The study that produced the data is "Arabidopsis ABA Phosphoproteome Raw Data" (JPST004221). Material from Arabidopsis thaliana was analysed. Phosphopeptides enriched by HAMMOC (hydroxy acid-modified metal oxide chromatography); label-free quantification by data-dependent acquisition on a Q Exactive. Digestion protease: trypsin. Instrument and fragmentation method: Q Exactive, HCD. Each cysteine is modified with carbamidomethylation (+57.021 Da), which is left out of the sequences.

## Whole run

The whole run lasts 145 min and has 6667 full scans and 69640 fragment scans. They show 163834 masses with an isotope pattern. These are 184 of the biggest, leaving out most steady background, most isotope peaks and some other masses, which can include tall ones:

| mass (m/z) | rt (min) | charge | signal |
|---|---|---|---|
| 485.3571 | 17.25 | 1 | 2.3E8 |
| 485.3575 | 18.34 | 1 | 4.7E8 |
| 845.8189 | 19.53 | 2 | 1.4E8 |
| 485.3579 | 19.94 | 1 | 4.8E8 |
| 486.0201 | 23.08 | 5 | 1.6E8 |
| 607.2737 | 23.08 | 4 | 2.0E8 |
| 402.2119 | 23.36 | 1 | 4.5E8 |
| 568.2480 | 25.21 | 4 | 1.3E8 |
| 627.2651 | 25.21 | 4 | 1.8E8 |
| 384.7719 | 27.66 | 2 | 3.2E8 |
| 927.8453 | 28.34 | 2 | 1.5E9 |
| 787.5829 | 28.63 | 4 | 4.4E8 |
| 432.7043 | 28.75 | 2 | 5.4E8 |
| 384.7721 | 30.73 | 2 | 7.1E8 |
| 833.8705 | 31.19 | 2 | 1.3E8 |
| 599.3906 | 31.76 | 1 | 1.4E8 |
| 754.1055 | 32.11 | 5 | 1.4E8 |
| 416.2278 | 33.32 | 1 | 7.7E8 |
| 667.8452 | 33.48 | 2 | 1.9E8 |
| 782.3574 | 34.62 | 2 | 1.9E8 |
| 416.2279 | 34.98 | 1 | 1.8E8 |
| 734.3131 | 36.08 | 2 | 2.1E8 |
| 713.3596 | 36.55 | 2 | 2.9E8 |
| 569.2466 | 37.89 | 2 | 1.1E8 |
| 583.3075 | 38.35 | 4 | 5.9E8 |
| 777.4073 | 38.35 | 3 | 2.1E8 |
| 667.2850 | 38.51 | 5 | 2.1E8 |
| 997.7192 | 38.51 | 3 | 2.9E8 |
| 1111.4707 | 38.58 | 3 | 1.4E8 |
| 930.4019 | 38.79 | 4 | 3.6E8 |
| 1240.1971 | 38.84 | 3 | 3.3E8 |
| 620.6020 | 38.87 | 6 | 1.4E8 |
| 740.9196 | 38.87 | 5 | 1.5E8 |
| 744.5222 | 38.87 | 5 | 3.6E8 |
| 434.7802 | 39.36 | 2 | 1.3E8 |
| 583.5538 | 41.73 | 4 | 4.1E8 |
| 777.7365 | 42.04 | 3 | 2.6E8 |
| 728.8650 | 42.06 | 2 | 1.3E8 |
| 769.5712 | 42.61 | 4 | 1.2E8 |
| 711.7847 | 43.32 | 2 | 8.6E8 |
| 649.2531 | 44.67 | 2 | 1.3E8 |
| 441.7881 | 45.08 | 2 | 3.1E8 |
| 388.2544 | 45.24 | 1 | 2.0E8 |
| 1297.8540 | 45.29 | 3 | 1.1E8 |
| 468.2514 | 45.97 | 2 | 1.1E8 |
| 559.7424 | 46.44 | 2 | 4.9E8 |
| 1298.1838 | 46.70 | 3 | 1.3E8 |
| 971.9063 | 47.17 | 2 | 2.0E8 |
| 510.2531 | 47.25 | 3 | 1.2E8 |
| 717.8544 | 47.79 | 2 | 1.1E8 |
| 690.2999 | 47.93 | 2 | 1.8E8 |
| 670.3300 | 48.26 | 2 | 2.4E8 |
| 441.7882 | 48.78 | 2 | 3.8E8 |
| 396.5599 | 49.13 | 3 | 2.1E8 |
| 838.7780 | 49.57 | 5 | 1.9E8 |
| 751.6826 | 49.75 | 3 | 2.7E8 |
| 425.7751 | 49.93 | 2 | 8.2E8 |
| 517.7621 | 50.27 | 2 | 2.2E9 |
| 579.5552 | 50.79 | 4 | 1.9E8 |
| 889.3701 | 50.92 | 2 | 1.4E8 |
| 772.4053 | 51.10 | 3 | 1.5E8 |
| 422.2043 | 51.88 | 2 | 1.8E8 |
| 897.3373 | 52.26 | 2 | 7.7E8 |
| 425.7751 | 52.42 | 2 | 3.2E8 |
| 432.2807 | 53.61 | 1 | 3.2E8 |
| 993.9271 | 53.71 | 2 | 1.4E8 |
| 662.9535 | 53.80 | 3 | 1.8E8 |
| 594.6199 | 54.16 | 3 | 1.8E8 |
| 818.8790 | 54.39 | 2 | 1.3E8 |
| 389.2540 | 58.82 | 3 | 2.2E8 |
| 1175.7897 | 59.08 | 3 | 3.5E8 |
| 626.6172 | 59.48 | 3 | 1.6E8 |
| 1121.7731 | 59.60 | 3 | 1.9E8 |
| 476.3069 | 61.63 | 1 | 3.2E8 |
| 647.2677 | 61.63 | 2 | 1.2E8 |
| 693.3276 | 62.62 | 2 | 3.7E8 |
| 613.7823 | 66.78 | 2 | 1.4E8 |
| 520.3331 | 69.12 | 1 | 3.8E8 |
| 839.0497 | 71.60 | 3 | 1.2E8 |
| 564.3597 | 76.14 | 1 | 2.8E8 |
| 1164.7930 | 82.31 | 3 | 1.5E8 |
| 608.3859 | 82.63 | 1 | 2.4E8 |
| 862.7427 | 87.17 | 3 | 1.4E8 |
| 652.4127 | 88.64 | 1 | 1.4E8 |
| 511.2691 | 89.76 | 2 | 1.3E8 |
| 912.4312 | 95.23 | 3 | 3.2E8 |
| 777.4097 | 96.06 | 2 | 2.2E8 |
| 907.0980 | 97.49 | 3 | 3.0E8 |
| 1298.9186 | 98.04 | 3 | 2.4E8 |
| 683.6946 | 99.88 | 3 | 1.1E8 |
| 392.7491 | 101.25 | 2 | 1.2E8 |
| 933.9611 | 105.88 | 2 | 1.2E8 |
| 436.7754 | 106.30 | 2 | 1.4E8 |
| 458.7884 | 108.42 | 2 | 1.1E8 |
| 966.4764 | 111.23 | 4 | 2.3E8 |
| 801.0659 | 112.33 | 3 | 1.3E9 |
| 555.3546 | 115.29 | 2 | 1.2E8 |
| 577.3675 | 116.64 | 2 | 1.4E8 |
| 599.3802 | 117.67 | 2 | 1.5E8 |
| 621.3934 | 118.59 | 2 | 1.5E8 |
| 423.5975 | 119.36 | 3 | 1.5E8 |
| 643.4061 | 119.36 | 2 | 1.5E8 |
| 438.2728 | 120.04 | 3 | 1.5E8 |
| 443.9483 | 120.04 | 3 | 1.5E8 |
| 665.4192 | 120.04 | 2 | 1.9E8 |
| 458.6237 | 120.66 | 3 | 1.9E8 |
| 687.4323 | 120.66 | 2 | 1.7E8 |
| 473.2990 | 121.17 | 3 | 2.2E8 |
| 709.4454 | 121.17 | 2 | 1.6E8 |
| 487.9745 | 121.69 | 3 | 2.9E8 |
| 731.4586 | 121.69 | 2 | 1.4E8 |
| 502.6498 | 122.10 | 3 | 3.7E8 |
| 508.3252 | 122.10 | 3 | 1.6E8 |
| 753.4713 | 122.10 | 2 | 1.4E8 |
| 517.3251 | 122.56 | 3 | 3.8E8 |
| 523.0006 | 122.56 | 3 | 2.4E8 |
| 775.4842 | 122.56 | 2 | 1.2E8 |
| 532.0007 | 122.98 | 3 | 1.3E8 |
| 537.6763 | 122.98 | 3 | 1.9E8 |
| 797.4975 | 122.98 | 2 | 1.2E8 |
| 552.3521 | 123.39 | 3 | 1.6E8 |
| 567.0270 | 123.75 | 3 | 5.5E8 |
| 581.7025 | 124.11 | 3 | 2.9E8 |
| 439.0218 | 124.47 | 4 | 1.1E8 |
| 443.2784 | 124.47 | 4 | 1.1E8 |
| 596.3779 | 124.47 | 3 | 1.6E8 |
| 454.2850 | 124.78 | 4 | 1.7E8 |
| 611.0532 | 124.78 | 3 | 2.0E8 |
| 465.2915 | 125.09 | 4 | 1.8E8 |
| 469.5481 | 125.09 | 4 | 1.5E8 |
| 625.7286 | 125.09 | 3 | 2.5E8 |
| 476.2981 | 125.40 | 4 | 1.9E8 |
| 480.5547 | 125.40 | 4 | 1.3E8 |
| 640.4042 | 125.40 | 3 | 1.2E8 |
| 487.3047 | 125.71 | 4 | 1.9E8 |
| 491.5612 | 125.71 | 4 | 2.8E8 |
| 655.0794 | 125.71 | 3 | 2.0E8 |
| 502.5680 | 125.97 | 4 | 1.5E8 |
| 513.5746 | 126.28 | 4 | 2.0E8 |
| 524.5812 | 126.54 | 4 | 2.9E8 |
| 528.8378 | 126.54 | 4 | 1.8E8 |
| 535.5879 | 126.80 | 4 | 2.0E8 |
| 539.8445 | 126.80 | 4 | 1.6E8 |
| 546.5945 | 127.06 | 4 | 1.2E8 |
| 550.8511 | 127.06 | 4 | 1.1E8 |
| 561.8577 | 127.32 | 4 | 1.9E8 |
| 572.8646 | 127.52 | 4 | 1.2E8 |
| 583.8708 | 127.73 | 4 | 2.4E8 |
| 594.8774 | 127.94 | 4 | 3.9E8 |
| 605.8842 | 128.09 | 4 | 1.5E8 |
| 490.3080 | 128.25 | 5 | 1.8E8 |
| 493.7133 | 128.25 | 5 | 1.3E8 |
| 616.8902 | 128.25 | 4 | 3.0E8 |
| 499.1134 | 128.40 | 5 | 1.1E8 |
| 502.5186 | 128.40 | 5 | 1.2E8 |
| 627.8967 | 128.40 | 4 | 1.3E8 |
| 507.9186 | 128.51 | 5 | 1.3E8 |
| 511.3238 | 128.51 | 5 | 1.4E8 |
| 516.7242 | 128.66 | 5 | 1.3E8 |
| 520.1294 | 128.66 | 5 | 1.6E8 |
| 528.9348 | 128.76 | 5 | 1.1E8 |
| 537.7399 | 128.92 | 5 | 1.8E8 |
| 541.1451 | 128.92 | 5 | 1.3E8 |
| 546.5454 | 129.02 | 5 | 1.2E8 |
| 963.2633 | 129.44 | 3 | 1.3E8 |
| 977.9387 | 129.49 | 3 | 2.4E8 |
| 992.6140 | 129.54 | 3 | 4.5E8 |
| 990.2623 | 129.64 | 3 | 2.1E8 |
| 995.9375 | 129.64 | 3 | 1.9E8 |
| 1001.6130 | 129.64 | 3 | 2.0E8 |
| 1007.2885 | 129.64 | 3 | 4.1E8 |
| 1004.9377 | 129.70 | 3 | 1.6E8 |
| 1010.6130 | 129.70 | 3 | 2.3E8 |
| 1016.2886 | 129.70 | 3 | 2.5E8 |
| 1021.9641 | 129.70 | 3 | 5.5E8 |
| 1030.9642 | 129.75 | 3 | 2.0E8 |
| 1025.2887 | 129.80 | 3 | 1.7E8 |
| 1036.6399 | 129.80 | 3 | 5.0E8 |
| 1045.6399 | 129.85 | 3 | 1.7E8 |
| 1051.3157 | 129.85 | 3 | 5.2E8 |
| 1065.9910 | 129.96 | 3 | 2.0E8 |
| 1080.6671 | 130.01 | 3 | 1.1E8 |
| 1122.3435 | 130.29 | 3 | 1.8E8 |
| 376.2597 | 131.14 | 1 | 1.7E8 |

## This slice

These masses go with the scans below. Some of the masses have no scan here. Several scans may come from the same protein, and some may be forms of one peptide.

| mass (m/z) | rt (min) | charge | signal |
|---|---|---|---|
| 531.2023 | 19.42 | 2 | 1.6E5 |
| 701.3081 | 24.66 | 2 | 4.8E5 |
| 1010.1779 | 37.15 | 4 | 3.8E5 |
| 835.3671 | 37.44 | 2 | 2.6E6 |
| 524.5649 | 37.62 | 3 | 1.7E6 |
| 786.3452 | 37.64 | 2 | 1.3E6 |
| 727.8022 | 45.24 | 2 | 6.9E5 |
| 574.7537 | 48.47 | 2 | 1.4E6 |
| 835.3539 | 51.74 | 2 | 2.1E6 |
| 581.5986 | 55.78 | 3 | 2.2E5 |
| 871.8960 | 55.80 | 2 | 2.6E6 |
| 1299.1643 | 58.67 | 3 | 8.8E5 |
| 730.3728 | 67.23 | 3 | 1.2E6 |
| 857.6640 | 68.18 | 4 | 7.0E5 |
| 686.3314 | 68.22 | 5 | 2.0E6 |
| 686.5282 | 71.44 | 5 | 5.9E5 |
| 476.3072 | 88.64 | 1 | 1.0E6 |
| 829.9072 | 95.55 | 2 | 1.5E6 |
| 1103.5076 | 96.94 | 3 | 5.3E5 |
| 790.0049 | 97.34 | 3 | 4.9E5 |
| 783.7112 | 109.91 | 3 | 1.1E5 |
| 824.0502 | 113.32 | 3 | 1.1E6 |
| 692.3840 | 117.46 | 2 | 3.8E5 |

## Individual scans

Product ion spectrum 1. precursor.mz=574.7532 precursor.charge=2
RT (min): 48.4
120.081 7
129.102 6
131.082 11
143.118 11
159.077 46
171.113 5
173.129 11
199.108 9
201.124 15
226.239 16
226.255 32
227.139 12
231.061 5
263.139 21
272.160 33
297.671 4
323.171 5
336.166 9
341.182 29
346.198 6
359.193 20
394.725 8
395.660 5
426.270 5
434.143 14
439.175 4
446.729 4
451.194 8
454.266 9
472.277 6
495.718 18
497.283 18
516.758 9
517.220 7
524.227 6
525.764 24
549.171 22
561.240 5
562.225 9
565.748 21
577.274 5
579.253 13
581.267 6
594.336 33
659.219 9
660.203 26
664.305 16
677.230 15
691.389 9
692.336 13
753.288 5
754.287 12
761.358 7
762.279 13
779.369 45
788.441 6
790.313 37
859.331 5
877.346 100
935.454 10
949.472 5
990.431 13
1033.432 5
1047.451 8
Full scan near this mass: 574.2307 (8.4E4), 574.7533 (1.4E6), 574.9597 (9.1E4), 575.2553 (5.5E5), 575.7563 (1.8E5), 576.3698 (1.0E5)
Leading candidate: TGLSIQDHT(+79.97)P (very strong, 99%)
Protein: hypothetical protein (AT9943_LOCUS170, A0A7G2DS10)
Interpreted peaks: 434.143 is y3 | 549.171 is y4 | 677.230 is y5 | 790.313 is y6 | 395.660 is y6++ | 877.346 is y7 | 439.175 is y7++ | 990.431 is y8 | 495.718 is y8++ | 1047.451 is y9 | 524.227 is y9++ | 159.077 is b2 | 272.160 is b3 | 359.193 is b4 | 472.277 is b5 | 1033.432 is b9 | 517.220 is b9++ | 199.108 is y2-H3PO4 | 336.166 is y3-H3PO4 | 451.194 is y4-H3PO4 | 579.253 is y5-H3PO4 | 659.219 is y5-H2O | 660.203 is y5-NH3 | 692.336 is y6-H3PO4 | 779.369 is y7-H3PO4 | 859.331 is y7-H2O | 446.729 is y8-H3PO4++ | 949.472 is y9-H3PO4 | 341.182 is b4-H2O | 454.266 is b5-H2O | 935.454 is b9-H3PO4 | 131.082 is a2 | 525.764 is precursor-H3PO4++ | 565.748 is precursor-H2O++ | 143.118 is int(GL-CO) | 171.113 is int(GL) | 173.129 is int(LS-CO) | 201.124 is int(LS)

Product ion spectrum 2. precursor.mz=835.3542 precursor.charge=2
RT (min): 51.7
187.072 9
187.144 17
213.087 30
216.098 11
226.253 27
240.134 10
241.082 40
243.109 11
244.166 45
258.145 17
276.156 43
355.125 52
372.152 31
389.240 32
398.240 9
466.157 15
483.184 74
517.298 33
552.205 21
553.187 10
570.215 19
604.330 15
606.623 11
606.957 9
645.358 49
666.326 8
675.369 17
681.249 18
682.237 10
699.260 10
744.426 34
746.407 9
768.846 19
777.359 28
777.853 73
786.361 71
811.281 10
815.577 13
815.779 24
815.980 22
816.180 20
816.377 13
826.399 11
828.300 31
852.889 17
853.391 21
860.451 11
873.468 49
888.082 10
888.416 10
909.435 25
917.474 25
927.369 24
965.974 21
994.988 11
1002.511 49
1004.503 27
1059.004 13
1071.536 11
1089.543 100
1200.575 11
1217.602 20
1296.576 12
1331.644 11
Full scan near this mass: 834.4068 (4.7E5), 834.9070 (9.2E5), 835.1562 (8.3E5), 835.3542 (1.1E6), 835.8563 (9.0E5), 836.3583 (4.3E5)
Leading candidate: (+42.01)-S(+79.97)ENQSEEVQQIEK (very strong, 99%)
Protein: hypothetical protein (AT9943_LOCUS8433, A0A7G2EF98)
Interpreted peaks: 276.156 is y2 | 389.240 is y3 | 517.298 is y4 | 645.358 is y5 | 744.426 is y6 | 873.468 is y7 | 1002.511 is y8 | 1089.543 is y9 | 1217.602 is y10 | 1331.644 is y11 | 666.326 is y11++ | 258.145 is y2-H2O | 1071.536 is y9-H2O | 1200.575 is y10-NH3 | 241.082 is b2-H3PO4 | 355.125 is b3-H3PO4 | 483.184 is b4-H3PO4 | 570.215 is b5-H3PO4 | 699.260 is b6-H3PO4 | 828.300 is b7-H3PO4 | 927.369 is b8-H3PO4 | 1296.576 is b11-H3PO4 | 786.361 is precursor-H3PO4++ | 216.098 is int(QS) | 243.109 is int(NQ) | 372.152 is int(ENQ)

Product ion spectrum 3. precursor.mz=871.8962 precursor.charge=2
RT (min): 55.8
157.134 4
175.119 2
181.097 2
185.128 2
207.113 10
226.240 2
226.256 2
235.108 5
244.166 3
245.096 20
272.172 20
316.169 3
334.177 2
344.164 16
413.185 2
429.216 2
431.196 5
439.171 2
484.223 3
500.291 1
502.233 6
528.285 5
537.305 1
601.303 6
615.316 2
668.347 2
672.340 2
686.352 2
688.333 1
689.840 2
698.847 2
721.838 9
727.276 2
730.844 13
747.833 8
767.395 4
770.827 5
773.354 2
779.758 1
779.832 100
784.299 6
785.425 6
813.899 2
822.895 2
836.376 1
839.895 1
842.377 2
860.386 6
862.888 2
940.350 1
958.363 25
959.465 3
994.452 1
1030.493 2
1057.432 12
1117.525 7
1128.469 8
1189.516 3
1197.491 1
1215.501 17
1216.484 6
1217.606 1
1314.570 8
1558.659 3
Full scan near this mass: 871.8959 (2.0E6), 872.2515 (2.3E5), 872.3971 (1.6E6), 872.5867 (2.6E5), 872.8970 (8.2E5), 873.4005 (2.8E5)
Leading candidate: ALPM(+15.99)VSAVSSGGGSSS(+79.97)PR (strong, 95%)
Protein: Proline-rich receptor-like kinase, putative (DUF1421) (At3g01560, F4J3J5)
Interpreted peaks: 175.119 is y1 | 272.172 is y2 | 439.171 is y3 | 727.276 is y7 | 784.299 is y8 | 958.363 is y10 | 1057.432 is y11 | 1128.469 is y12 | 1215.501 is y13 | 1314.570 is y14 | 1558.659 is y16 | 779.832 is y16++ | 836.376 is y17++ | 185.128 is b2 | 429.216 is b4 | 528.285 is b5 | 615.316 is b6 | 686.352 is b7 | 785.425 is b8 | 773.354 is y9-H3PO4 | 860.386 is y10-H3PO4 | 940.350 is y10-H2O | 1030.493 is y12-H3PO4 | 1117.525 is y13-H3PO4 | 1197.491 is y13-H2O | 730.844 is y16-H3PO4++ | 747.833 is y16-CH4SO++ | 770.827 is y16-H2O++ | 668.347 is b7-H2O | 157.134 is a2 | 500.291 is a5 | 839.895 is precursor-CH4SO++ | 862.888 is precursor-H2O++ | 245.096 is int(PM(+15.99)) | 344.164 is int(PM(+15.99)V) | 431.196 is int(PM(+15.99)VS) | 502.233 is int(PM(+15.99)VSA) | 601.303 is int(PM(+15.99)VSAV)

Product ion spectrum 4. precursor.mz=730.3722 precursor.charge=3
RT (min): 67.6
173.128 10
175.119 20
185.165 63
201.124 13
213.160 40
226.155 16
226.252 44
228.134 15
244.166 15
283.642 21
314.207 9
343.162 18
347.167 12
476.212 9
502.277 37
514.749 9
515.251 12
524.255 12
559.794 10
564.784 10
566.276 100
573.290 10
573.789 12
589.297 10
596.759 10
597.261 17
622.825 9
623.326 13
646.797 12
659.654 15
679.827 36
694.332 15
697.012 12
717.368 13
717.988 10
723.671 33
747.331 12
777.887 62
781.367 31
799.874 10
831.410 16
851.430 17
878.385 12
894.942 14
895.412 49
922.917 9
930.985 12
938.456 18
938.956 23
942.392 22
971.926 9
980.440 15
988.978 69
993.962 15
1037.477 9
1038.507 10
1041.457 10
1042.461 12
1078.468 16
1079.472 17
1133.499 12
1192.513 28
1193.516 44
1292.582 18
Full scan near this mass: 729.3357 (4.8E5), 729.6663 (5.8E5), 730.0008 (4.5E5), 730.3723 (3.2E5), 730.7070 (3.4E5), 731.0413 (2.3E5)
Leading candidate: LVTSSFPVPKPNHLS(+79.97)SSSPK (weak, 40%); LVTSSFPVPKPNHLSSSS(+79.97)PK (very weak, 30%); LVTSSFPVPKPNHLSS(+79.97)SSPK (very weak, 15%); LVTSSFPVPKPNHLSSS(+79.97)SPK (very weak, 5%)
The doubt is over which residue is modified.
Protein: Vitellogenin-like protein (At3g06868, A0A654F4T2)
Interpreted peaks (first sequence): 244.166 is y2 | 1133.499 is y10 | 679.827 is y12++ | 777.887 is y14++ | 851.430 is y15++ | 894.942 is y16++ | 938.456 is y17++ | 988.978 is y18++ | 659.654 is y18+++ | 1038.507 is y19++ | 213.160 is b2 | 314.207 is b3 | 226.155 is y2-H2O | 185.165 is a2 | 938.956 is y17++ isotope

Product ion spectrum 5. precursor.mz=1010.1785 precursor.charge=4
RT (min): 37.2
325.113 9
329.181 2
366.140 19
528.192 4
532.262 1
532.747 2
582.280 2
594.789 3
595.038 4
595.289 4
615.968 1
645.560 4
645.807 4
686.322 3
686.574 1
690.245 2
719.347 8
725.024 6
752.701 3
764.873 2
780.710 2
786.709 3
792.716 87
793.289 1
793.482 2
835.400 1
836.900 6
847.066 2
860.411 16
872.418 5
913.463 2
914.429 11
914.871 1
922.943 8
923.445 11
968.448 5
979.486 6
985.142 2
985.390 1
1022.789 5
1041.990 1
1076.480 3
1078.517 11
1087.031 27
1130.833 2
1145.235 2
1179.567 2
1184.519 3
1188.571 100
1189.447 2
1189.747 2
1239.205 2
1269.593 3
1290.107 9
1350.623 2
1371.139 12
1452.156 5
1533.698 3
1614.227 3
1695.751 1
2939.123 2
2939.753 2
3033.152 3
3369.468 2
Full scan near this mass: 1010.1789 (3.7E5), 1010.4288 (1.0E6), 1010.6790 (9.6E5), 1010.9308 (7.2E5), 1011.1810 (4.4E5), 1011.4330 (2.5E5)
Leading candidate: unknown

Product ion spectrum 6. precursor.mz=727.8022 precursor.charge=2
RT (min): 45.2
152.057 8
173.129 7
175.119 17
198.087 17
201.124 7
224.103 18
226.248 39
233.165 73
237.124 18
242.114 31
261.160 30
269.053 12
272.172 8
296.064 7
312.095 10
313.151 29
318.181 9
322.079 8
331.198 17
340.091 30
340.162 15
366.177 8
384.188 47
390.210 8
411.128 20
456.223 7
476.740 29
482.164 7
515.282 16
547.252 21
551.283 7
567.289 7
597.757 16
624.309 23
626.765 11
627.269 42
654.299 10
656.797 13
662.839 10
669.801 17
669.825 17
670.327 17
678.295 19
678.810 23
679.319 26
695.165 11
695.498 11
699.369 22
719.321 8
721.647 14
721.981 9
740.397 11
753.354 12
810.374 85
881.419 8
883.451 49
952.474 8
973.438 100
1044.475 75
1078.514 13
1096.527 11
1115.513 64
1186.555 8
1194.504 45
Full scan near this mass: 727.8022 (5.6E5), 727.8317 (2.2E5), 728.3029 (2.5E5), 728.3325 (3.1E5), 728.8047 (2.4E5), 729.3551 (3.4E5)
Leading candidate: S(+79.97)TAAAYGESFSQR (moderate, 80%); ST(+79.97)AAAYGESFSQR (very weak, 20%)
The doubt is over which residue is modified.
Protein: Vitellogenin-like protein (At3g06868, A0A654F4T2)
Interpreted peaks (first sequence): 175.119 is y1 | 390.210 is y3 | 624.309 is y5 | 753.354 is y6 | 810.374 is y7 | 973.438 is y8 | 1044.475 is y9 | 1115.513 is y10 | 1186.555 is y11 | 269.053 is b2 | 340.091 is b3 | 411.128 is b4 | 482.164 is b5 | 242.114 is b3-H3PO4 | 322.079 is b3-H2O | 313.151 is b4-H3PO4 | 384.188 is b5-H3PO4 | 547.252 is b6-H3PO4 | 312.095 is a3 | 678.810 is precursor-H3PO4++

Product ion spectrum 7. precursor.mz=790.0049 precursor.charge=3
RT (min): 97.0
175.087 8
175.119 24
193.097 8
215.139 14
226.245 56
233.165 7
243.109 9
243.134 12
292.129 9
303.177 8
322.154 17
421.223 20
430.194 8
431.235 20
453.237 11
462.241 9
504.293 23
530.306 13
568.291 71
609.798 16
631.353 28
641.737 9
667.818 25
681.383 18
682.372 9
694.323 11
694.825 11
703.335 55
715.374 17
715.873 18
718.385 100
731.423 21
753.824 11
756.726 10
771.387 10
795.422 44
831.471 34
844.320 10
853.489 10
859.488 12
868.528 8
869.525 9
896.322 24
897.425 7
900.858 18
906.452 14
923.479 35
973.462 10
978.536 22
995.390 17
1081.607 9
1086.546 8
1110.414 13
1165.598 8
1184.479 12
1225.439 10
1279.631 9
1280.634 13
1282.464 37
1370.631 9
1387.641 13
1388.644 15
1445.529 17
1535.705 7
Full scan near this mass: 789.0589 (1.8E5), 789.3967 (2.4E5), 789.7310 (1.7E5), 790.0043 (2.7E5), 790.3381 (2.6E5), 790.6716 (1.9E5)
Leading candidate: (+42.01)-MES(+79.97)PKSNVDDGYQNIFVM(+15.99)R (moderate, 80%); (+42.01)-MESPKS(+79.97)NVDDGYQNIFVM(+15.99)R (very weak, 15%)
The doubt is over which residue is modified.
Protein: Phosphoglycerate mutase family protein (At3g60450, A0A1I9LN21)
Interpreted peaks (first sequence): 175.119 is y1 | 322.154 is y2 | 421.223 is y3 | 568.291 is y4 | 681.383 is y5 | 795.422 is y6 | 923.479 is y7 | 462.241 is y7++ | 1086.546 is y8 | 896.322 is b7 | 995.390 is b8 | 1110.414 is b9 | 1225.439 is b10 | 1282.464 is b11 | 641.737 is b11++ | 1445.529 is b12 | 844.320 is b14++ | 900.858 is b15++ | 504.293 is y4-CH4SO | 731.423 is y6-CH4SO | 906.452 is y7-NH3 | 1184.479 is b11-H3PO4

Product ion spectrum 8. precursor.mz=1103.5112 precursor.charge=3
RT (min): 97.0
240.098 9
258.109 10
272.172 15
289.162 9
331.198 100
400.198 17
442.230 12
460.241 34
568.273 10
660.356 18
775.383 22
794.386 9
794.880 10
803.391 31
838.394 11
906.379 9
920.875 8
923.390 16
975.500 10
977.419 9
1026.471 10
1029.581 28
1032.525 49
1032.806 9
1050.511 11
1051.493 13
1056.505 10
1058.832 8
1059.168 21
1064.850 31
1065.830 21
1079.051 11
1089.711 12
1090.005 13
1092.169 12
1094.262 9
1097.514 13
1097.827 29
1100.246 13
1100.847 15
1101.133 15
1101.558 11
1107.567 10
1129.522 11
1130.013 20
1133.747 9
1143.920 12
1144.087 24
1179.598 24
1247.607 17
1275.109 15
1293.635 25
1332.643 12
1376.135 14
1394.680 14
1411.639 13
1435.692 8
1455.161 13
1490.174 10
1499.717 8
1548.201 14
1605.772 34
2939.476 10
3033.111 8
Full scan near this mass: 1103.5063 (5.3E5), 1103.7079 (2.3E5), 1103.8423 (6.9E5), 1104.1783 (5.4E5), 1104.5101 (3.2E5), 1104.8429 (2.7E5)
Leading candidate: VNWSASDYKPVSTTS(+79.97)PNTNFGSLDSIEPSK (strong, 85%); VNWSASDYKPVSTT(+79.97)SPNTNFGSLDSIEPSK (very weak, 5%)
The doubt is over which residue is modified.
Protein: Proline-rich receptor-like kinase, putative (DUF1421) (At3g01560, F4J3J5)
Interpreted peaks (first sequence): 331.198 is y3 | 460.241 is y4 | 660.356 is y6 | 775.383 is y7 | 975.500 is y9 | 1032.525 is y10 | 1179.598 is y11 | 1293.635 is y12 | 1394.680 is y13 | 1605.772 is y15 | 803.391 is y15++ | 1129.522 is y21++ | 1376.135 is y25++ | 1411.639 is y26++ | 1455.161 is y27++ | 1548.201 is y28++ | 400.198 is b3 | 923.390 is b8 | 1051.493 is b9 | 1247.607 is b11 | 1435.692 is b13 | 442.230 is y4-H2O | 794.386 is y15-H2O++ | 794.880 is y15-NH3++ | 1090.005 is b20-H3PO4++ | 1097.827 is precursor-NH3+++

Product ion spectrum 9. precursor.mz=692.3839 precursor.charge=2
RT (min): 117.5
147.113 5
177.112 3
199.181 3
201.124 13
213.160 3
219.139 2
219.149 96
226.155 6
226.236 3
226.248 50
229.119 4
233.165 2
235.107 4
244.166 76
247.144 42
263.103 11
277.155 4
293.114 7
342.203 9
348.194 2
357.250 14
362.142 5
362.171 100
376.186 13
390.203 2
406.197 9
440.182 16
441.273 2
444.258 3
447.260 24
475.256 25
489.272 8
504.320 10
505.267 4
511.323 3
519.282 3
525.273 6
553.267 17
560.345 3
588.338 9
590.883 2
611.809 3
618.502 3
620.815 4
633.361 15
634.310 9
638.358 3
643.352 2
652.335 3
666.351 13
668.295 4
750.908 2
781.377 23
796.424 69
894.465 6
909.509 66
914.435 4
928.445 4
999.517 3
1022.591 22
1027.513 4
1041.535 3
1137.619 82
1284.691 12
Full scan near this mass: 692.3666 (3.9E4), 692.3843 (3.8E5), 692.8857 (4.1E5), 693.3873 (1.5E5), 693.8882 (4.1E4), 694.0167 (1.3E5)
Leading candidate: VFDIIYEFIPK (very strong, 99%)
Protein: AT4G23670 protein (At4g23670, Q9SUR0)
Interpreted peaks: 147.113 is y1 | 244.166 is y2 | 357.250 is y3 | 504.320 is y4 | 633.361 is y5 | 796.424 is y6 | 909.509 is y7 | 1022.591 is y8 | 1137.619 is y9 | 1284.691 is y10 | 247.144 is b2 | 362.171 is b3 | 475.256 is b4 | 588.338 is b5 | 1027.513 is b8 | 226.155 is y2-H2O | 390.203 is y6-NH3++ | 219.149 is a2 | 447.260 is a4 | 560.345 is a5 | 999.517 is a8 | 201.124 is int(DI-CO) | 229.119 is int(DI) | 235.107 is int(FD-CO) | 263.103 is int(FD) | 277.155 is int(IY) | 293.114 is int(YE) | 342.203 is int(DII) | 376.186 is int(FDI) | 406.197 is int(IYE) | 440.182 is int(YEF) | 489.272 is int(FDII) | 505.267 is int(DIIY) | 519.282 is int(IIYE) | 553.267 is int(IYEF)

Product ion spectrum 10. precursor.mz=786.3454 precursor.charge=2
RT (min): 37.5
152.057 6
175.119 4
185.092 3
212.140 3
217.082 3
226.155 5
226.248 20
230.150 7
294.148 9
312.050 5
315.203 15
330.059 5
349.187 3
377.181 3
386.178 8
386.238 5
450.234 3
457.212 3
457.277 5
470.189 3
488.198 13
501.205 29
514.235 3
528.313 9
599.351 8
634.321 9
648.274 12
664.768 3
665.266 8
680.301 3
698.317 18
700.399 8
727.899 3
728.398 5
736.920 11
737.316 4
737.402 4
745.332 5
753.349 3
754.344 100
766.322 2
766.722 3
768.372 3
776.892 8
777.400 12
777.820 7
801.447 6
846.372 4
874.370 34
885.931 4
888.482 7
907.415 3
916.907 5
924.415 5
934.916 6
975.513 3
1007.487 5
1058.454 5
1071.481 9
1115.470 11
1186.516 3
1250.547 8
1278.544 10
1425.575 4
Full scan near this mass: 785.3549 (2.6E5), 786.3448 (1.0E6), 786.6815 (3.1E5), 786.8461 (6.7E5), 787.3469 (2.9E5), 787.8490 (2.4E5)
Leading candidate: RNDDFPEPSGYM(+15.99)K (very strong, 99%)
Protein: AT4G23670 protein (At4g23670, Q9SUR0)
Interpreted peaks: 294.148 is y2 | 457.212 is y3 | 514.235 is y4 | 698.317 is y6 | 924.415 is y8 | 1071.481 is y9 | 1186.516 is y10 | 386.178 is b3 | 501.205 is b4 | 648.274 is b5 | 745.332 is b6 | 874.370 is b7 | 1058.454 is b9 | 1115.470 is b10 | 1278.544 is b11 | 1425.575 is b12 | 230.150 is y2-CH4SO | 450.234 is y4-CH4SO | 634.321 is y6-CH4SO | 1007.487 is y9-CH4SO | 846.372 is a7 | 1250.547 is a11 | 754.344 is precursor-CH4SO++

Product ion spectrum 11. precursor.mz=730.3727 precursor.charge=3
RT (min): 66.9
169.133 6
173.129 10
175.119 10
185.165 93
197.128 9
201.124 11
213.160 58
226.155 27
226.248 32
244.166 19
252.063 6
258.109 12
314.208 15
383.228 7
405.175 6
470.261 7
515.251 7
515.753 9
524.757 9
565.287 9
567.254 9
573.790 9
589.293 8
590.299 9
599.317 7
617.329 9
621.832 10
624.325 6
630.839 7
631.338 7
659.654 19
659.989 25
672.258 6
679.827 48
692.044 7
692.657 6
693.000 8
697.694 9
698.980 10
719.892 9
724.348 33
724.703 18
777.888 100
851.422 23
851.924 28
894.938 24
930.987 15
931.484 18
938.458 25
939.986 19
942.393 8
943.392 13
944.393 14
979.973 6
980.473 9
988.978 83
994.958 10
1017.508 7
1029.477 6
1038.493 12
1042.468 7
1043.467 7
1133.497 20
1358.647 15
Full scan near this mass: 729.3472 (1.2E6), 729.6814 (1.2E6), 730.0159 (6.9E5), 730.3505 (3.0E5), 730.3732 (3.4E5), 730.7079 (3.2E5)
Leading candidate: LVTSSFPVPKPNHLSSSS(+79.97)PK (weak, 50%); LVTSSFPVPKPNHLS(+79.97)SSSPK (very weak, 30%); LVTSSFPVPKPNHLSS(+79.97)SSPK (very weak, 10%); LVTSSFPVPKPNHLSSS(+79.97)SPK (very weak, 10%)
The doubt is over which residue is modified.
Protein: Vitellogenin-like protein (At3g06868, A0A654F4T2)
Interpreted peaks (first sequence): 244.166 is y2 | 672.258 is y6 | 1133.497 is y10 | 567.254 is y10++ | 1358.647 is y12 | 679.827 is y12++ | 777.888 is y14++ | 851.422 is y15++ | 894.938 is y16++ | 938.458 is y17++ | 988.978 is y18++ | 659.654 is y18+++ | 213.160 is b2 | 314.208 is b3 | 226.155 is y2-H2O | 630.839 is y12-H3PO4++ | 939.986 is y18-H3PO4++ | 979.973 is y18-H2O++ | 980.473 is y18-NH3++ | 383.228 is b4-H2O | 470.261 is b5-H2O | 617.329 is b6-H2O | 185.165 is a2 | 724.703 is precursor-NH3+++ | 169.133 is int(PV-CO) | 173.129 is int(VT-CO) | 197.128 is int(PV) | 201.124 is int(VT) | 631.338 is y12-H3PO4++ isotope | 659.989 is y18+++ isotope | 851.924 is y15++ isotope

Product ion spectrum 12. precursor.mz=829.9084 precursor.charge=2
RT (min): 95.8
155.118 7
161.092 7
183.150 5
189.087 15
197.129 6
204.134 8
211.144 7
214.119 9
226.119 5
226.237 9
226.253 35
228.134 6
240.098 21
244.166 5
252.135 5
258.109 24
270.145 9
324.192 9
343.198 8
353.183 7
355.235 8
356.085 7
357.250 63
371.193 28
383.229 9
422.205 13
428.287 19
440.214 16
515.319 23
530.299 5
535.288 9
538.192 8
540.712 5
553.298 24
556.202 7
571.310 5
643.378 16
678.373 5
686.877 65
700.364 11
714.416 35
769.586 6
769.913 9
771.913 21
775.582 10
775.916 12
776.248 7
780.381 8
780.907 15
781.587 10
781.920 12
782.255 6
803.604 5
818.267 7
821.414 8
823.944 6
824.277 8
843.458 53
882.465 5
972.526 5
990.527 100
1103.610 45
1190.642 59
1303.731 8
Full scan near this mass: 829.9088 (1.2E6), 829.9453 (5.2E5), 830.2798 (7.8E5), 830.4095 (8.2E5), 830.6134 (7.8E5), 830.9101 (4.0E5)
Leading candidate: TSS(+79.97)LSLFEAQSAPLK (very strong, 98%)
Protein: hypothetical protein (AT9943_LOCUS170, A0A7G2DS10)
Interpreted peaks: 357.250 is y3 | 428.287 is y4 | 515.319 is y5 | 643.378 is y6 | 714.416 is y7 | 843.458 is y8 | 990.527 is y9 | 1103.610 is y10 | 1190.642 is y11 | 1303.731 is y12 | 189.087 is b2 | 356.085 is b3 | 556.202 is b5 | 686.877 is y13-H3PO4++ | 258.109 is b3-H3PO4 | 371.193 is b4-H3PO4 | 538.192 is b5-H2O | 571.310 is b6-H3PO4 | 161.092 is a2 | 183.150 is int(PL-CO) | 211.144 is int(PL)

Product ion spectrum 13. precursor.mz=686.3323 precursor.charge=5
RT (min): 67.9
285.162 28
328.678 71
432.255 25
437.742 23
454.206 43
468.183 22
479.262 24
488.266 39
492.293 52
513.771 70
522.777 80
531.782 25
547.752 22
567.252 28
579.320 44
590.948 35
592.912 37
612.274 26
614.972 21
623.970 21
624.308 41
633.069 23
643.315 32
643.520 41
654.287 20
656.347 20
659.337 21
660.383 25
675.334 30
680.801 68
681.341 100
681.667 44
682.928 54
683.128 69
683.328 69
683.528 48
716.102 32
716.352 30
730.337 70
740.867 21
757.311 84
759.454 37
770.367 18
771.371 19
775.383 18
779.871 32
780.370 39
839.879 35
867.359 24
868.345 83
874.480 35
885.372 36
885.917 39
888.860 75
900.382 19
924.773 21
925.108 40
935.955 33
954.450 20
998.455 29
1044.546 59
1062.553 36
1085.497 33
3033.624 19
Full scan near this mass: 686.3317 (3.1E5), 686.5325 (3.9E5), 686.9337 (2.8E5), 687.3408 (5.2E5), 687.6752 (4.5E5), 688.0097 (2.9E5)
Leading candidate: SENHVFADAIGHHIQNVVVHEGEHDSHGSIR (strong, 90%)
Protein: AT4G23670 protein (At4g23670, Q9SUR0)
Interpreted peaks: 432.255 is y4 | 285.162 is y5++ | 656.347 is y6 | 328.678 is y6++ | 771.371 is y7 | 547.752 is y10++ | 612.274 is y11++ | 680.801 is y12++ | 454.206 is y12+++ | 730.337 is y13++ | 779.871 is y14++ | 468.183 is b4 | 567.252 is b5 | 900.382 is b8 | 885.917 is b16++ | 590.948 is b16+++ | 623.970 is b17+++ | 924.773 is b25+++ | 682.928 is precursor-NH3^5 | 624.308 is b17+++ isotope | 683.128 is precursor-NH3^5 isotope | 683.328 is precursor-NH3^5 2nd isotope | 683.528 is precursor-NH3^5 3rd isotope | 780.370 is y14++ isotope | 925.108 is b25+++ isotope

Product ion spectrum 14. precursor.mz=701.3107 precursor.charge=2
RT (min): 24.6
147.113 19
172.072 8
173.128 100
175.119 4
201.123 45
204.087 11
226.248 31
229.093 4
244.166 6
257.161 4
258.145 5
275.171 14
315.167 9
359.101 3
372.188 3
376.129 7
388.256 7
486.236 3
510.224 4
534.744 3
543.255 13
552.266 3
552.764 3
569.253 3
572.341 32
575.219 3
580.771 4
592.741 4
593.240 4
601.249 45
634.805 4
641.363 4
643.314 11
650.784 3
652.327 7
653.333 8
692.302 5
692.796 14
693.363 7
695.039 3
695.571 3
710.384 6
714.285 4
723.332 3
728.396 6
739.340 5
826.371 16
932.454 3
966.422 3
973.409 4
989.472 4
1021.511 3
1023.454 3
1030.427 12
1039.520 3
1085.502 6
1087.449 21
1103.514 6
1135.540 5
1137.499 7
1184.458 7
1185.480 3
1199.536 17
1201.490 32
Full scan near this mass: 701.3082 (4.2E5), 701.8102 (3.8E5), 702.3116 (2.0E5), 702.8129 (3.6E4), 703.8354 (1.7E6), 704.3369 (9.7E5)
Leading candidate: TVNGGM(+15.99)SS(+79.97)PSLQK (very strong, 98%)
Protein: Probable protein S-acyltransferase 5 (PAT05, Q9M306)
Interpreted peaks: 147.113 is y1 | 275.171 is y2 | 388.256 is y3 | 572.341 is y5 | 739.340 is y6 | 826.371 is y7 | 973.409 is y8 | 1030.427 is y9 | 1087.449 is y10 | 1201.490 is y11 | 601.249 is y11++ | 650.784 is y12++ | 201.123 is b2 | 315.167 is b3 | 372.188 is b4 | 257.161 is y2-H2O | 258.145 is y2-NH3 | 641.363 is y6-H3PO4 | 728.396 is y7-H3PO4 | 932.454 is y9-H3PO4 | 989.472 is y10-H3PO4 | 1023.454 is y10-CH4SO | 1103.514 is y11-H3PO4 | 1137.499 is y11-CH4SO | 1184.458 is y11-NH3 | 552.266 is y11-H3PO4++ | 569.253 is y11-CH4SO++ | 592.741 is y11-NH3++ | 173.128 is a2 | 692.302 is precursor-H2O++ | 692.796 is precursor-NH3++ | 172.072 is int(NG) | 229.093 is int(NGG) | 376.129 is int(NGGM(+15.99)) | 552.764 is y11-H3PO4++ isotope | 593.240 is y11-NH3++ isotope

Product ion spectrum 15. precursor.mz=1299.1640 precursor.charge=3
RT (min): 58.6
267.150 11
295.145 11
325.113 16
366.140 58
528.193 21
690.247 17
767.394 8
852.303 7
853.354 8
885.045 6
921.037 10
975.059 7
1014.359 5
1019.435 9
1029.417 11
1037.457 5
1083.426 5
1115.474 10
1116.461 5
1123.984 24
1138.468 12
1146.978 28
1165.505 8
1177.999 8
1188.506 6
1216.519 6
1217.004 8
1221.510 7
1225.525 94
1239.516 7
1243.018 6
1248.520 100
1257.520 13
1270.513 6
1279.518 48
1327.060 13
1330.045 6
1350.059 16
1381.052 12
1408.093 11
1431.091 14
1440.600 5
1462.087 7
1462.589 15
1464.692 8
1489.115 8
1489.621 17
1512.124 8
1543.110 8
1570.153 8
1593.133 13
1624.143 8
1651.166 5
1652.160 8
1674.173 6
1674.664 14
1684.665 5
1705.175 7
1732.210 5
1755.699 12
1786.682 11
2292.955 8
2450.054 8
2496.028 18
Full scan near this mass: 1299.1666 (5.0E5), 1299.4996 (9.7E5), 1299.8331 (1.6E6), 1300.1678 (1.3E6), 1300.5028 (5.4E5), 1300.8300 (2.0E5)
Leading candidate: no reliable match

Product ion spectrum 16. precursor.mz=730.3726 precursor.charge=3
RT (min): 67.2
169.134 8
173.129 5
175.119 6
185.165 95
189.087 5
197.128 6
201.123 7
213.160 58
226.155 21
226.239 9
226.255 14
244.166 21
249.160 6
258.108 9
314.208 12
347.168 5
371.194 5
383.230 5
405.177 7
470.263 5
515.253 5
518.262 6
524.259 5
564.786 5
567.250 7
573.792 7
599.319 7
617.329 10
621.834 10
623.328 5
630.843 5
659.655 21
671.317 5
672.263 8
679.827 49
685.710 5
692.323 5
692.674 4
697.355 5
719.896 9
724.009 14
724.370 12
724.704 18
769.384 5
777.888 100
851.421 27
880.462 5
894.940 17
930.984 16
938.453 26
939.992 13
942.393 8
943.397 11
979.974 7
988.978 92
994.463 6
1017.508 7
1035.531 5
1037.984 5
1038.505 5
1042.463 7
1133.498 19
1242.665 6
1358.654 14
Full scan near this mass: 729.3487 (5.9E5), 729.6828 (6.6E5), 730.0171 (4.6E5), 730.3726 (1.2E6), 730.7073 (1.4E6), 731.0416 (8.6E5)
Leading candidate: LVTSSFPVPKPNHLSSSS(+79.97)PK (weak, 50%); LVTSSFPVPKPNHLS(+79.97)SSSPK (very weak, 30%); LVTSSFPVPKPNHLSS(+79.97)SSPK (very weak, 10%); LVTSSFPVPKPNHLSSS(+79.97)SPK (very weak, 10%)
The doubt is over which residue is modified.
Protein: Vitellogenin-like protein (At3g06868, A0A654F4T2)
Interpreted peaks (first sequence): 244.166 is y2 | 672.263 is y6 | 1133.498 is y10 | 567.250 is y10++ | 1358.654 is y12 | 679.827 is y12++ | 777.888 is y14++ | 851.421 is y15++ | 894.940 is y16++ | 938.453 is y17++ | 988.978 is y18++ | 659.655 is y18+++ | 1038.505 is y19++ | 692.674 is y19+++ | 213.160 is b2 | 314.208 is b3 | 226.155 is y2-H2O | 1035.531 is y10-H3PO4 | 518.262 is y10-H3PO4++ | 630.843 is y12-H3PO4++ | 671.317 is y12-NH3++ | 939.992 is y18-H3PO4++ | 979.974 is y18-H2O++ | 383.230 is b4-H2O | 470.263 is b5-H2O | 617.329 is b6-H2O | 185.165 is a2 | 724.370 is precursor-H2O+++ | 169.134 is int(PV-CO) | 173.129 is int(VT-CO) | 189.087 is int(TS) | 197.128 is int(PV) | 201.123 is int(VT) | 724.704 is precursor-H2O+++ isotope

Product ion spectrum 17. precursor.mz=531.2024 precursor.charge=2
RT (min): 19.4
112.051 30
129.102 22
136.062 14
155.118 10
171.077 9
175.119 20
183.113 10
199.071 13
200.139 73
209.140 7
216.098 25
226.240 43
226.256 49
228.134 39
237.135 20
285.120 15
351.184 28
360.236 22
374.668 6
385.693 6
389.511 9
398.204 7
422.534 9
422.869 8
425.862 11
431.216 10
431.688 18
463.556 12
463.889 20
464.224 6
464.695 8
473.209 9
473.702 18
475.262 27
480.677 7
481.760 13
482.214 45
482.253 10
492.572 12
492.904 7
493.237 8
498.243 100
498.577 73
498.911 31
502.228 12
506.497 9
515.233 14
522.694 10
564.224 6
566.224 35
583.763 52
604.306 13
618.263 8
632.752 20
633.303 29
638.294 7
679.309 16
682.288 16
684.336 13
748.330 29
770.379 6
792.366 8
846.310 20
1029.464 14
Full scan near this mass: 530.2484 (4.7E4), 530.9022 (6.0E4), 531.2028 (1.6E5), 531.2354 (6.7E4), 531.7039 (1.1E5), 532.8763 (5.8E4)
Leading candidate: TNS(+79.97)IEM(+15.99)DR (very strong, 99%)
Protein: 3-ketoacyl-CoA synthase 1 (KCS1, Q9MAM3)
Interpreted peaks: 175.119 is y1 | 566.224 is y4 | 679.309 is y5 | 846.310 is y6 | 480.677 is y7++ | 216.098 is b2 | 502.228 is y4-CH4SO | 748.330 is y6-H3PO4 | 374.668 is y6-H3PO4++ | 431.688 is y7-H3PO4++ | 199.071 is b2-NH3 | 285.120 is b3-H3PO4 | 398.204 is b4-H3PO4 | 482.214 is precursor-H3PO4++ | 522.694 is precursor-NH3++

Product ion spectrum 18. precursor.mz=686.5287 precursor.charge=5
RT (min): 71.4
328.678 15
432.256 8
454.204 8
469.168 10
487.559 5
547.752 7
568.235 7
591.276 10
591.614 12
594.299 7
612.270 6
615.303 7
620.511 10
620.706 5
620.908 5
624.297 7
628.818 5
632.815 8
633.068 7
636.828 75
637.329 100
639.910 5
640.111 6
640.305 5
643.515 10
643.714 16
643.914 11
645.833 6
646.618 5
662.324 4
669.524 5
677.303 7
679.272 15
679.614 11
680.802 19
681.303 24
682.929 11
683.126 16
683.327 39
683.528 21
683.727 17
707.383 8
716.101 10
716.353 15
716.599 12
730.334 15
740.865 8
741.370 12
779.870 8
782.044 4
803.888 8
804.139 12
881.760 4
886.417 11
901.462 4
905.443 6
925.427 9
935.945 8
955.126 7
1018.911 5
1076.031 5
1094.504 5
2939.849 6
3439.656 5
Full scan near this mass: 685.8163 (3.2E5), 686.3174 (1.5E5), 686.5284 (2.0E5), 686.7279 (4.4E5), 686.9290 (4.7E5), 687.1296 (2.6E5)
Relative to scan 13, this peptide measures about 0.98 Da heavier. Recurring here: that scan's y4, y6++, y10++, y11++, y12++, y12+++, y13++ and y14++. Shifted by that mass, divided by the ion's charge: that scan's b4 to 469.168, b5 to 568.235, b16++ to 886.417, b16+++ to 591.276, b17+++ to 624.297.
Leading candidate: SEN(+0.98)HVFADAIGHHIQNVVVHEGEHDSHGSIR (strong, 85%)
Protein: AT4G23670 protein (At4g23670, Q9SUR0)
Interpreted peaks: 432.256 is y4 | 328.678 is y6++ | 1094.504 is y10 | 547.752 is y10++ | 612.270 is y11++ | 680.802 is y12++ | 454.204 is y12+++ | 730.334 is y13++ | 779.870 is y14++ | 782.044 is y21+++ | 881.760 is y24+++ | 905.443 is y25+++ | 469.168 is b4 | 568.235 is b5 | 886.417 is b16++ | 591.276 is b16+++ | 935.945 is b17++ | 624.297 is b17+++ | 682.929 is precursor-H2O^5 | 683.126 is precursor-NH3^5 | 591.614 is b16+++ isotope | 681.303 is y12++ isotope | 683.327 is precursor-NH3^5 isotope | 683.528 is precursor-NH3^5 2nd isotope | 683.727 is precursor-NH3^5 3rd isotope

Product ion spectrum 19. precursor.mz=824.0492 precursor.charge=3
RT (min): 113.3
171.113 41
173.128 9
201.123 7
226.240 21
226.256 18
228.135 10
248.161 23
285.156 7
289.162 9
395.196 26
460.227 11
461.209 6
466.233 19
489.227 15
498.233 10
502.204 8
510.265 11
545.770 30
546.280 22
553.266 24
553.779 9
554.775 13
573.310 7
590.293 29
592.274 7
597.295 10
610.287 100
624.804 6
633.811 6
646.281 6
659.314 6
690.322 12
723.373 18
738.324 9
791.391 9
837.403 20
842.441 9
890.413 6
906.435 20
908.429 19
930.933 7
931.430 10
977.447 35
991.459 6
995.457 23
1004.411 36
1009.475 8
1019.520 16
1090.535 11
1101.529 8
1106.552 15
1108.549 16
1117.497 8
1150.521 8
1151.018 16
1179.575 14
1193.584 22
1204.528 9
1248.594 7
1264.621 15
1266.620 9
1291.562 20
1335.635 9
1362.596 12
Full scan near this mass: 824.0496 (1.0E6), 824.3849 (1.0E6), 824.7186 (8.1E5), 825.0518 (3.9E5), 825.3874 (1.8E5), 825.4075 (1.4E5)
Leading candidate: AVGGGGSGFFASLASSIS(+79.97)NLGSAM(+15.99)TK (very strong, 99%)
Protein: Oxysterol-binding protein-related protein 3B (ORP3B, Q9SR33)
Interpreted peaks: 248.161 is y2 | 395.196 is y3 | 466.233 is y4 | 553.266 is y5 | 610.287 is y6 | 723.373 is y7 | 1004.411 is y9 | 1117.497 is y10 | 1204.528 is y11 | 1291.562 is y12 | 646.281 is y12++ | 1362.596 is y13 | 1150.521 is y24++ | 171.113 is b2 | 228.135 is b3 | 285.156 is b4 | 690.322 is b9 | 908.429 is b11 | 995.457 is b12 | 1108.549 is b13 | 1179.575 is b14 | 1266.620 is b15 | 592.274 is y6-H2O | 906.435 is y9-H3PO4 | 1019.520 is y10-H3PO4 | 510.265 is y10-H3PO4++ | 1106.552 is y11-H3PO4 | 553.779 is y11-H3PO4++ | 1193.584 is y12-H3PO4 | 597.295 is y12-H3PO4++ | 1264.621 is y13-H3PO4 | 1101.529 is y24-H3PO4++ | 890.413 is b11-H2O | 977.447 is b12-H2O | 1090.535 is b13-H2O | 1248.594 is b15-H2O | 1335.635 is b16-H2O | 791.391 is precursor-H3PO4+++ | 173.128 is int(SL-CO) | 201.123 is int(SL) | 1151.018 is y24++ isotope

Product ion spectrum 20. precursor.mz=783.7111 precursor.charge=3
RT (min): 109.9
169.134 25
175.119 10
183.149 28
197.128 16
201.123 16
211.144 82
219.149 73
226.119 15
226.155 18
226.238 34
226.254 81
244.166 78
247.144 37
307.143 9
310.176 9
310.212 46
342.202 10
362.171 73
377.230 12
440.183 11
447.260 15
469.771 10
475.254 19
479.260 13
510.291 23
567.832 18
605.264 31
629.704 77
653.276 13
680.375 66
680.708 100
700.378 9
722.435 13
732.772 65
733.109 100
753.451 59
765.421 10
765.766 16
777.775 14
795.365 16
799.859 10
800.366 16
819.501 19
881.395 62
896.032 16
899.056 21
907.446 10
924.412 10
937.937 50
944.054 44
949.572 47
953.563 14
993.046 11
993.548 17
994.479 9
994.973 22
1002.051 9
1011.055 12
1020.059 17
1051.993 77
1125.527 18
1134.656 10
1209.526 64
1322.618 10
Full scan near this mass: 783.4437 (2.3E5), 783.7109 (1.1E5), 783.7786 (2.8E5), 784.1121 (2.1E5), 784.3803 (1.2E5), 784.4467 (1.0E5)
Relative to scan 9, the neutral mass is about 965.36 Da heavier. The peaks in common include scan 9's b2, b3 and b4. Moved by the same mass: that scan's y2 to 1209.526 (y10 here), y3 to 1322.618 (y11 here).
Leading candidate: VFDIIYEFIPKSEDSCVCK (very strong, 99%)
Protein: AT4G23670 protein (At4g23670, Q9SUR0)
Interpreted peaks: 307.143 is y2 | 653.276 is y5 | 1209.526 is y10 | 605.264 is y10++ | 1322.618 is y11 | 799.859 is y13++ | 881.395 is y14++ | 937.937 is y15++ | 994.479 is y16++ | 1051.993 is y17++ | 1125.527 is y18++ | 247.144 is b2 | 362.171 is b3 | 475.254 is b4 | 219.149 is a2 | 447.260 is a4 | 342.202 is int(DII) | 440.183 is int(YEF) | 800.366 is y13++ isotope

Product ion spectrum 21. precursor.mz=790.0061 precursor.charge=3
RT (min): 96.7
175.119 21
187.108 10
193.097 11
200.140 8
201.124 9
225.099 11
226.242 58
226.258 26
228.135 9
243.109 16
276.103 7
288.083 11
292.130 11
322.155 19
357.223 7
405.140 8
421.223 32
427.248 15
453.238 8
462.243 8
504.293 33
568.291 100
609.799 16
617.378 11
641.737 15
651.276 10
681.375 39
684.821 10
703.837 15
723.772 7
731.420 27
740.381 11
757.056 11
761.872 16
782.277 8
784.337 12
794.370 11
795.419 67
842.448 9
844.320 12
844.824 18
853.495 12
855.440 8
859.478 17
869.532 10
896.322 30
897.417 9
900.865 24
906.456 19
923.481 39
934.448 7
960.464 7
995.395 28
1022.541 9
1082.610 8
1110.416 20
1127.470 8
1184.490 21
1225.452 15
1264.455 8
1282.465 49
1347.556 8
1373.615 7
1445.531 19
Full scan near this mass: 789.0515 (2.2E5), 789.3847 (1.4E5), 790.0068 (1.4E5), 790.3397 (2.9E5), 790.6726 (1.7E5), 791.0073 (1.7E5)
Leading candidate: (+42.01)-MES(+79.97)PKSNVDDGYQNIFVM(+15.99)R (strong, 90%); (+42.01)-MESPKS(+79.97)NVDDGYQNIFVM(+15.99)R (very weak, 10%)
The doubt is over which residue is modified.
Protein: Phosphoglycerate mutase family protein (At3g60450, A0A1I9LN21)
Interpreted peaks (first sequence): 175.119 is y1 | 322.155 is y2 | 421.223 is y3 | 568.291 is y4 | 681.375 is y5 | 795.419 is y6 | 923.481 is y7 | 462.243 is y7++ | 1373.615 is y11 | 782.277 is b6 | 896.322 is b7 | 995.395 is b8 | 1110.416 is b9 | 1225.452 is b10 | 1282.465 is b11 | 641.737 is b11++ | 1445.531 is b12 | 844.320 is b14++ | 900.865 is b15++ | 357.223 is y3-CH4SO | 504.293 is y4-CH4SO | 617.378 is y5-CH4SO | 731.420 is y6-CH4SO | 859.478 is y7-CH4SO | 906.456 is y7-NH3 | 1022.541 is y8-CH4SO | 897.417 is b8-H3PO4 | 1127.470 is b10-H3PO4 | 1184.490 is b11-H3PO4 | 1264.455 is b11-H2O | 1347.556 is b12-H3PO4 | 784.337 is precursor-NH3+++ | 200.140 is int(NI-CO) | 228.135 is int(NI) | 243.109 is int(QN) | 288.083 is int(DDG) | 292.130 is int(YQ) | 844.824 is b14++ isotope

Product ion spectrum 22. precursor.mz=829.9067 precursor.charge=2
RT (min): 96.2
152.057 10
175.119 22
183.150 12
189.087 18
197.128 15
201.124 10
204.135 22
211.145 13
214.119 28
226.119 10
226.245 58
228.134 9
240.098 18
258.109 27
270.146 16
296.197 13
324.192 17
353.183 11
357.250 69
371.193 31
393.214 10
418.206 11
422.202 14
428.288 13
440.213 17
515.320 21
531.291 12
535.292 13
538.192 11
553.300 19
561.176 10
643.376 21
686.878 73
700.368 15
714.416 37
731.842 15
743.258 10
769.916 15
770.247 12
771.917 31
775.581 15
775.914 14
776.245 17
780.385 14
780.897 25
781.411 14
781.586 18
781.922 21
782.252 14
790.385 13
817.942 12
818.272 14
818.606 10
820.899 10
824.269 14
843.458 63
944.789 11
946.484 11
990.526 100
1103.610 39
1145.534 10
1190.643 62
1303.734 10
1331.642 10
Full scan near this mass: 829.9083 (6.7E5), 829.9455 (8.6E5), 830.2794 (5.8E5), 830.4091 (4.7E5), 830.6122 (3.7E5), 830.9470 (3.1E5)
The same precursor as scan 12 and at about the same time. Recurring here: that scan's y5, y6, y7, y8, y9, y10, y11 and y12.
Leading candidate: TSS(+79.97)LSLFEAQSAPLK (strong, 95%)
Protein: hypothetical protein (AT9943_LOCUS170, A0A7G2DS10)
Interpreted peaks: 357.250 is y3 | 428.288 is y4 | 515.320 is y5 | 643.376 is y6 | 714.416 is y7 | 843.458 is y8 | 990.526 is y9 | 1103.610 is y10 | 1190.643 is y11 | 1303.734 is y12 | 189.087 is b2 | 686.878 is y13-H3PO4++ | 258.109 is b3-H3PO4 | 371.193 is b4-H3PO4 | 538.192 is b5-H2O | 820.899 is precursor-H2O++ | 183.150 is int(PL-CO) | 201.124 is int(LS) | 211.145 is int(PL)

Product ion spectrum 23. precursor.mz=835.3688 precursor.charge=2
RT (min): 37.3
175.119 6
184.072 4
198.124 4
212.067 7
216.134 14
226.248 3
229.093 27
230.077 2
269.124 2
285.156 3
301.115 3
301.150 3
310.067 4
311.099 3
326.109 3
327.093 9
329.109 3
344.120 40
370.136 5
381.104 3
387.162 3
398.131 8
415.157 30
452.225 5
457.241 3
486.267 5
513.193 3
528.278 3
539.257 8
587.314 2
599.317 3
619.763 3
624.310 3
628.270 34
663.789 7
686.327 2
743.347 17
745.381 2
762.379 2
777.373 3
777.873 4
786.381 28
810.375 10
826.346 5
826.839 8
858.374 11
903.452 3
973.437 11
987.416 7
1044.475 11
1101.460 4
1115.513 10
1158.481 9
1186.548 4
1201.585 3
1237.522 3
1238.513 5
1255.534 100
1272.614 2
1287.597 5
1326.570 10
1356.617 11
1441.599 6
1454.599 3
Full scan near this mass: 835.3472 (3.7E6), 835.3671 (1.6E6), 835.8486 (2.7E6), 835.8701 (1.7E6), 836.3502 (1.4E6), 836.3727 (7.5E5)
Leading candidate: SKS(+79.97)TAAAYGESFSQR (very strong, 98%)
Protein: Vitellogenin-like protein (At3g06868, A0A654F4T2)
Interpreted peaks: 175.119 is y1 | 624.310 is y5 | 810.375 is y7 | 973.437 is y8 | 1044.475 is y9 | 1115.513 is y10 | 1186.548 is y11 | 1287.597 is y12 | 1454.599 is y13 | 216.134 is b2 | 1356.617 is y13-H3PO4 | 198.124 is b2-H2O | 285.156 is b3-H3PO4 | 457.241 is b5-H3PO4 | 528.278 is b6-H3PO4 | 599.317 is b7-H3PO4 | 762.379 is b8-H3PO4 | 786.381 is precursor-H3PO4++

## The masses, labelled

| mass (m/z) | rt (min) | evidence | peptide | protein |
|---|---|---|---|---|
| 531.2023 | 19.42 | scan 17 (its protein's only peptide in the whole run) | TNS(+79.97)IEM(+15.99)DR | KCS1 (rests on one peptide) |
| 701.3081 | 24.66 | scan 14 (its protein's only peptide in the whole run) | TVNGGM(+15.99)SS(+79.97)PSLQK | PAT05 (rests on one peptide) |
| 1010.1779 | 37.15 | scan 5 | no label | - |
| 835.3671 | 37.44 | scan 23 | SKS(+79.97)TAAAYGESFSQR | Vitellogenin-like protein (A0A654F4T2) |
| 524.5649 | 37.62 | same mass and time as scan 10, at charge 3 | RNDDFPEPSGYM(+15.99)K | AT4G23670 protein (Q9SUR0) |
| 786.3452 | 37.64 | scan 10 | RNDDFPEPSGYM(+15.99)K | AT4G23670 protein (Q9SUR0) |
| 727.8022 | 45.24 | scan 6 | S(+79.97)TAAAYGESFSQR (site uncertain) | Vitellogenin-like protein (A0A654F4T2) |
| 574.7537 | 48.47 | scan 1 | TGLSIQDHT(+79.97)P | hypothetical protein (A0A7G2DS10) |
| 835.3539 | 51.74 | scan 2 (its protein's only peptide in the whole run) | (+42.01)-S(+79.97)ENQSEEVQQIEK | hypothetical protein (A0A7G2EF98) (rests on one peptide) |
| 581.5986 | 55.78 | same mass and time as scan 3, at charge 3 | ALPM(+15.99)VSAVSSGGGSSS(+79.97)PR | Proline-rich receptor-like kinase, putative (DUF1421) (F4J3J5) |
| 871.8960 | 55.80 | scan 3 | ALPM(+15.99)VSAVSSGGGSSS(+79.97)PR | Proline-rich receptor-like kinase, putative (DUF1421) (F4J3J5) |
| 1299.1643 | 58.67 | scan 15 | no label | - |
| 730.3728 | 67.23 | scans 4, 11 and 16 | LVTSSFPVPKPNHLSSSS(+79.97)PK (site uncertain) | Vitellogenin-like protein (A0A654F4T2) |
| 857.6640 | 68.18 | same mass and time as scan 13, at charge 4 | SENHVFADAIGHHIQNVVVHEGEHDSHGSIR | AT4G23670 protein (Q9SUR0) |
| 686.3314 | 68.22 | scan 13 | SENHVFADAIGHHIQNVVVHEGEHDSHGSIR | AT4G23670 protein (Q9SUR0) |
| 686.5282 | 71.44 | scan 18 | SEN(+0.98)HVFADAIGHHIQNVVVHEGEHDSHGSIR | AT4G23670 protein (Q9SUR0) |
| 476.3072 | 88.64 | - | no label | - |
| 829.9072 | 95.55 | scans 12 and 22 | TSS(+79.97)LSLFEAQSAPLK | hypothetical protein (A0A7G2DS10) |
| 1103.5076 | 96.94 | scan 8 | VNWSASDYKPVSTTS(+79.97)PNTNFGSLDSIEPSK (site uncertain) | Proline-rich receptor-like kinase, putative (DUF1421) (F4J3J5) |
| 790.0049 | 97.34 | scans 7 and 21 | (+42.01)-MES(+79.97)PKSNVDDGYQNIFVM(+15.99)R (site uncertain) | Phosphoglycerate mutase family protein (A0A1I9LN21) |
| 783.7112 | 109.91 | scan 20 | VFDIIYEFIPKSEDSCVCK | AT4G23670 protein (Q9SUR0) |
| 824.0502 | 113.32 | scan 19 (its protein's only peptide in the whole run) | AVGGGGSGFFASLASSIS(+79.97)NLGSAM(+15.99)TK | ORP3B (rests on one peptide) |
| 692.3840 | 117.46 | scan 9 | VFDIIYEFIPK | AT4G23670 protein (Q9SUR0) |

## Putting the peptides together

- Scans 1, 12 and 22: 2 peptides of hypothetical protein (AT9943_LOCUS170, A0A7G2DS10). These scans cover residues 240-254 and 1388-1397 of its 1397 residues.
- Scans 3 and 8: 2 peptides of Proline-rich receptor-like kinase, putative (DUF1421) (At3g01560, F4J3J5). These scans cover residues 86-115 and 432-449 of its 511 residues.
- Scans 4, 6, 11, 16 and 23: 3 peptides of Vitellogenin-like protein (At3g06868, A0A654F4T2). These scans cover residues 40-59 and 122-136 of its 369 residues.
- Scans 9, 10, 13, 18 and 20: 4 peptides of AT4G23670 protein (At4g23670, Q9SUR0). These scans cover residues 26-56, 97-115 and 123-135 of its 151 residues.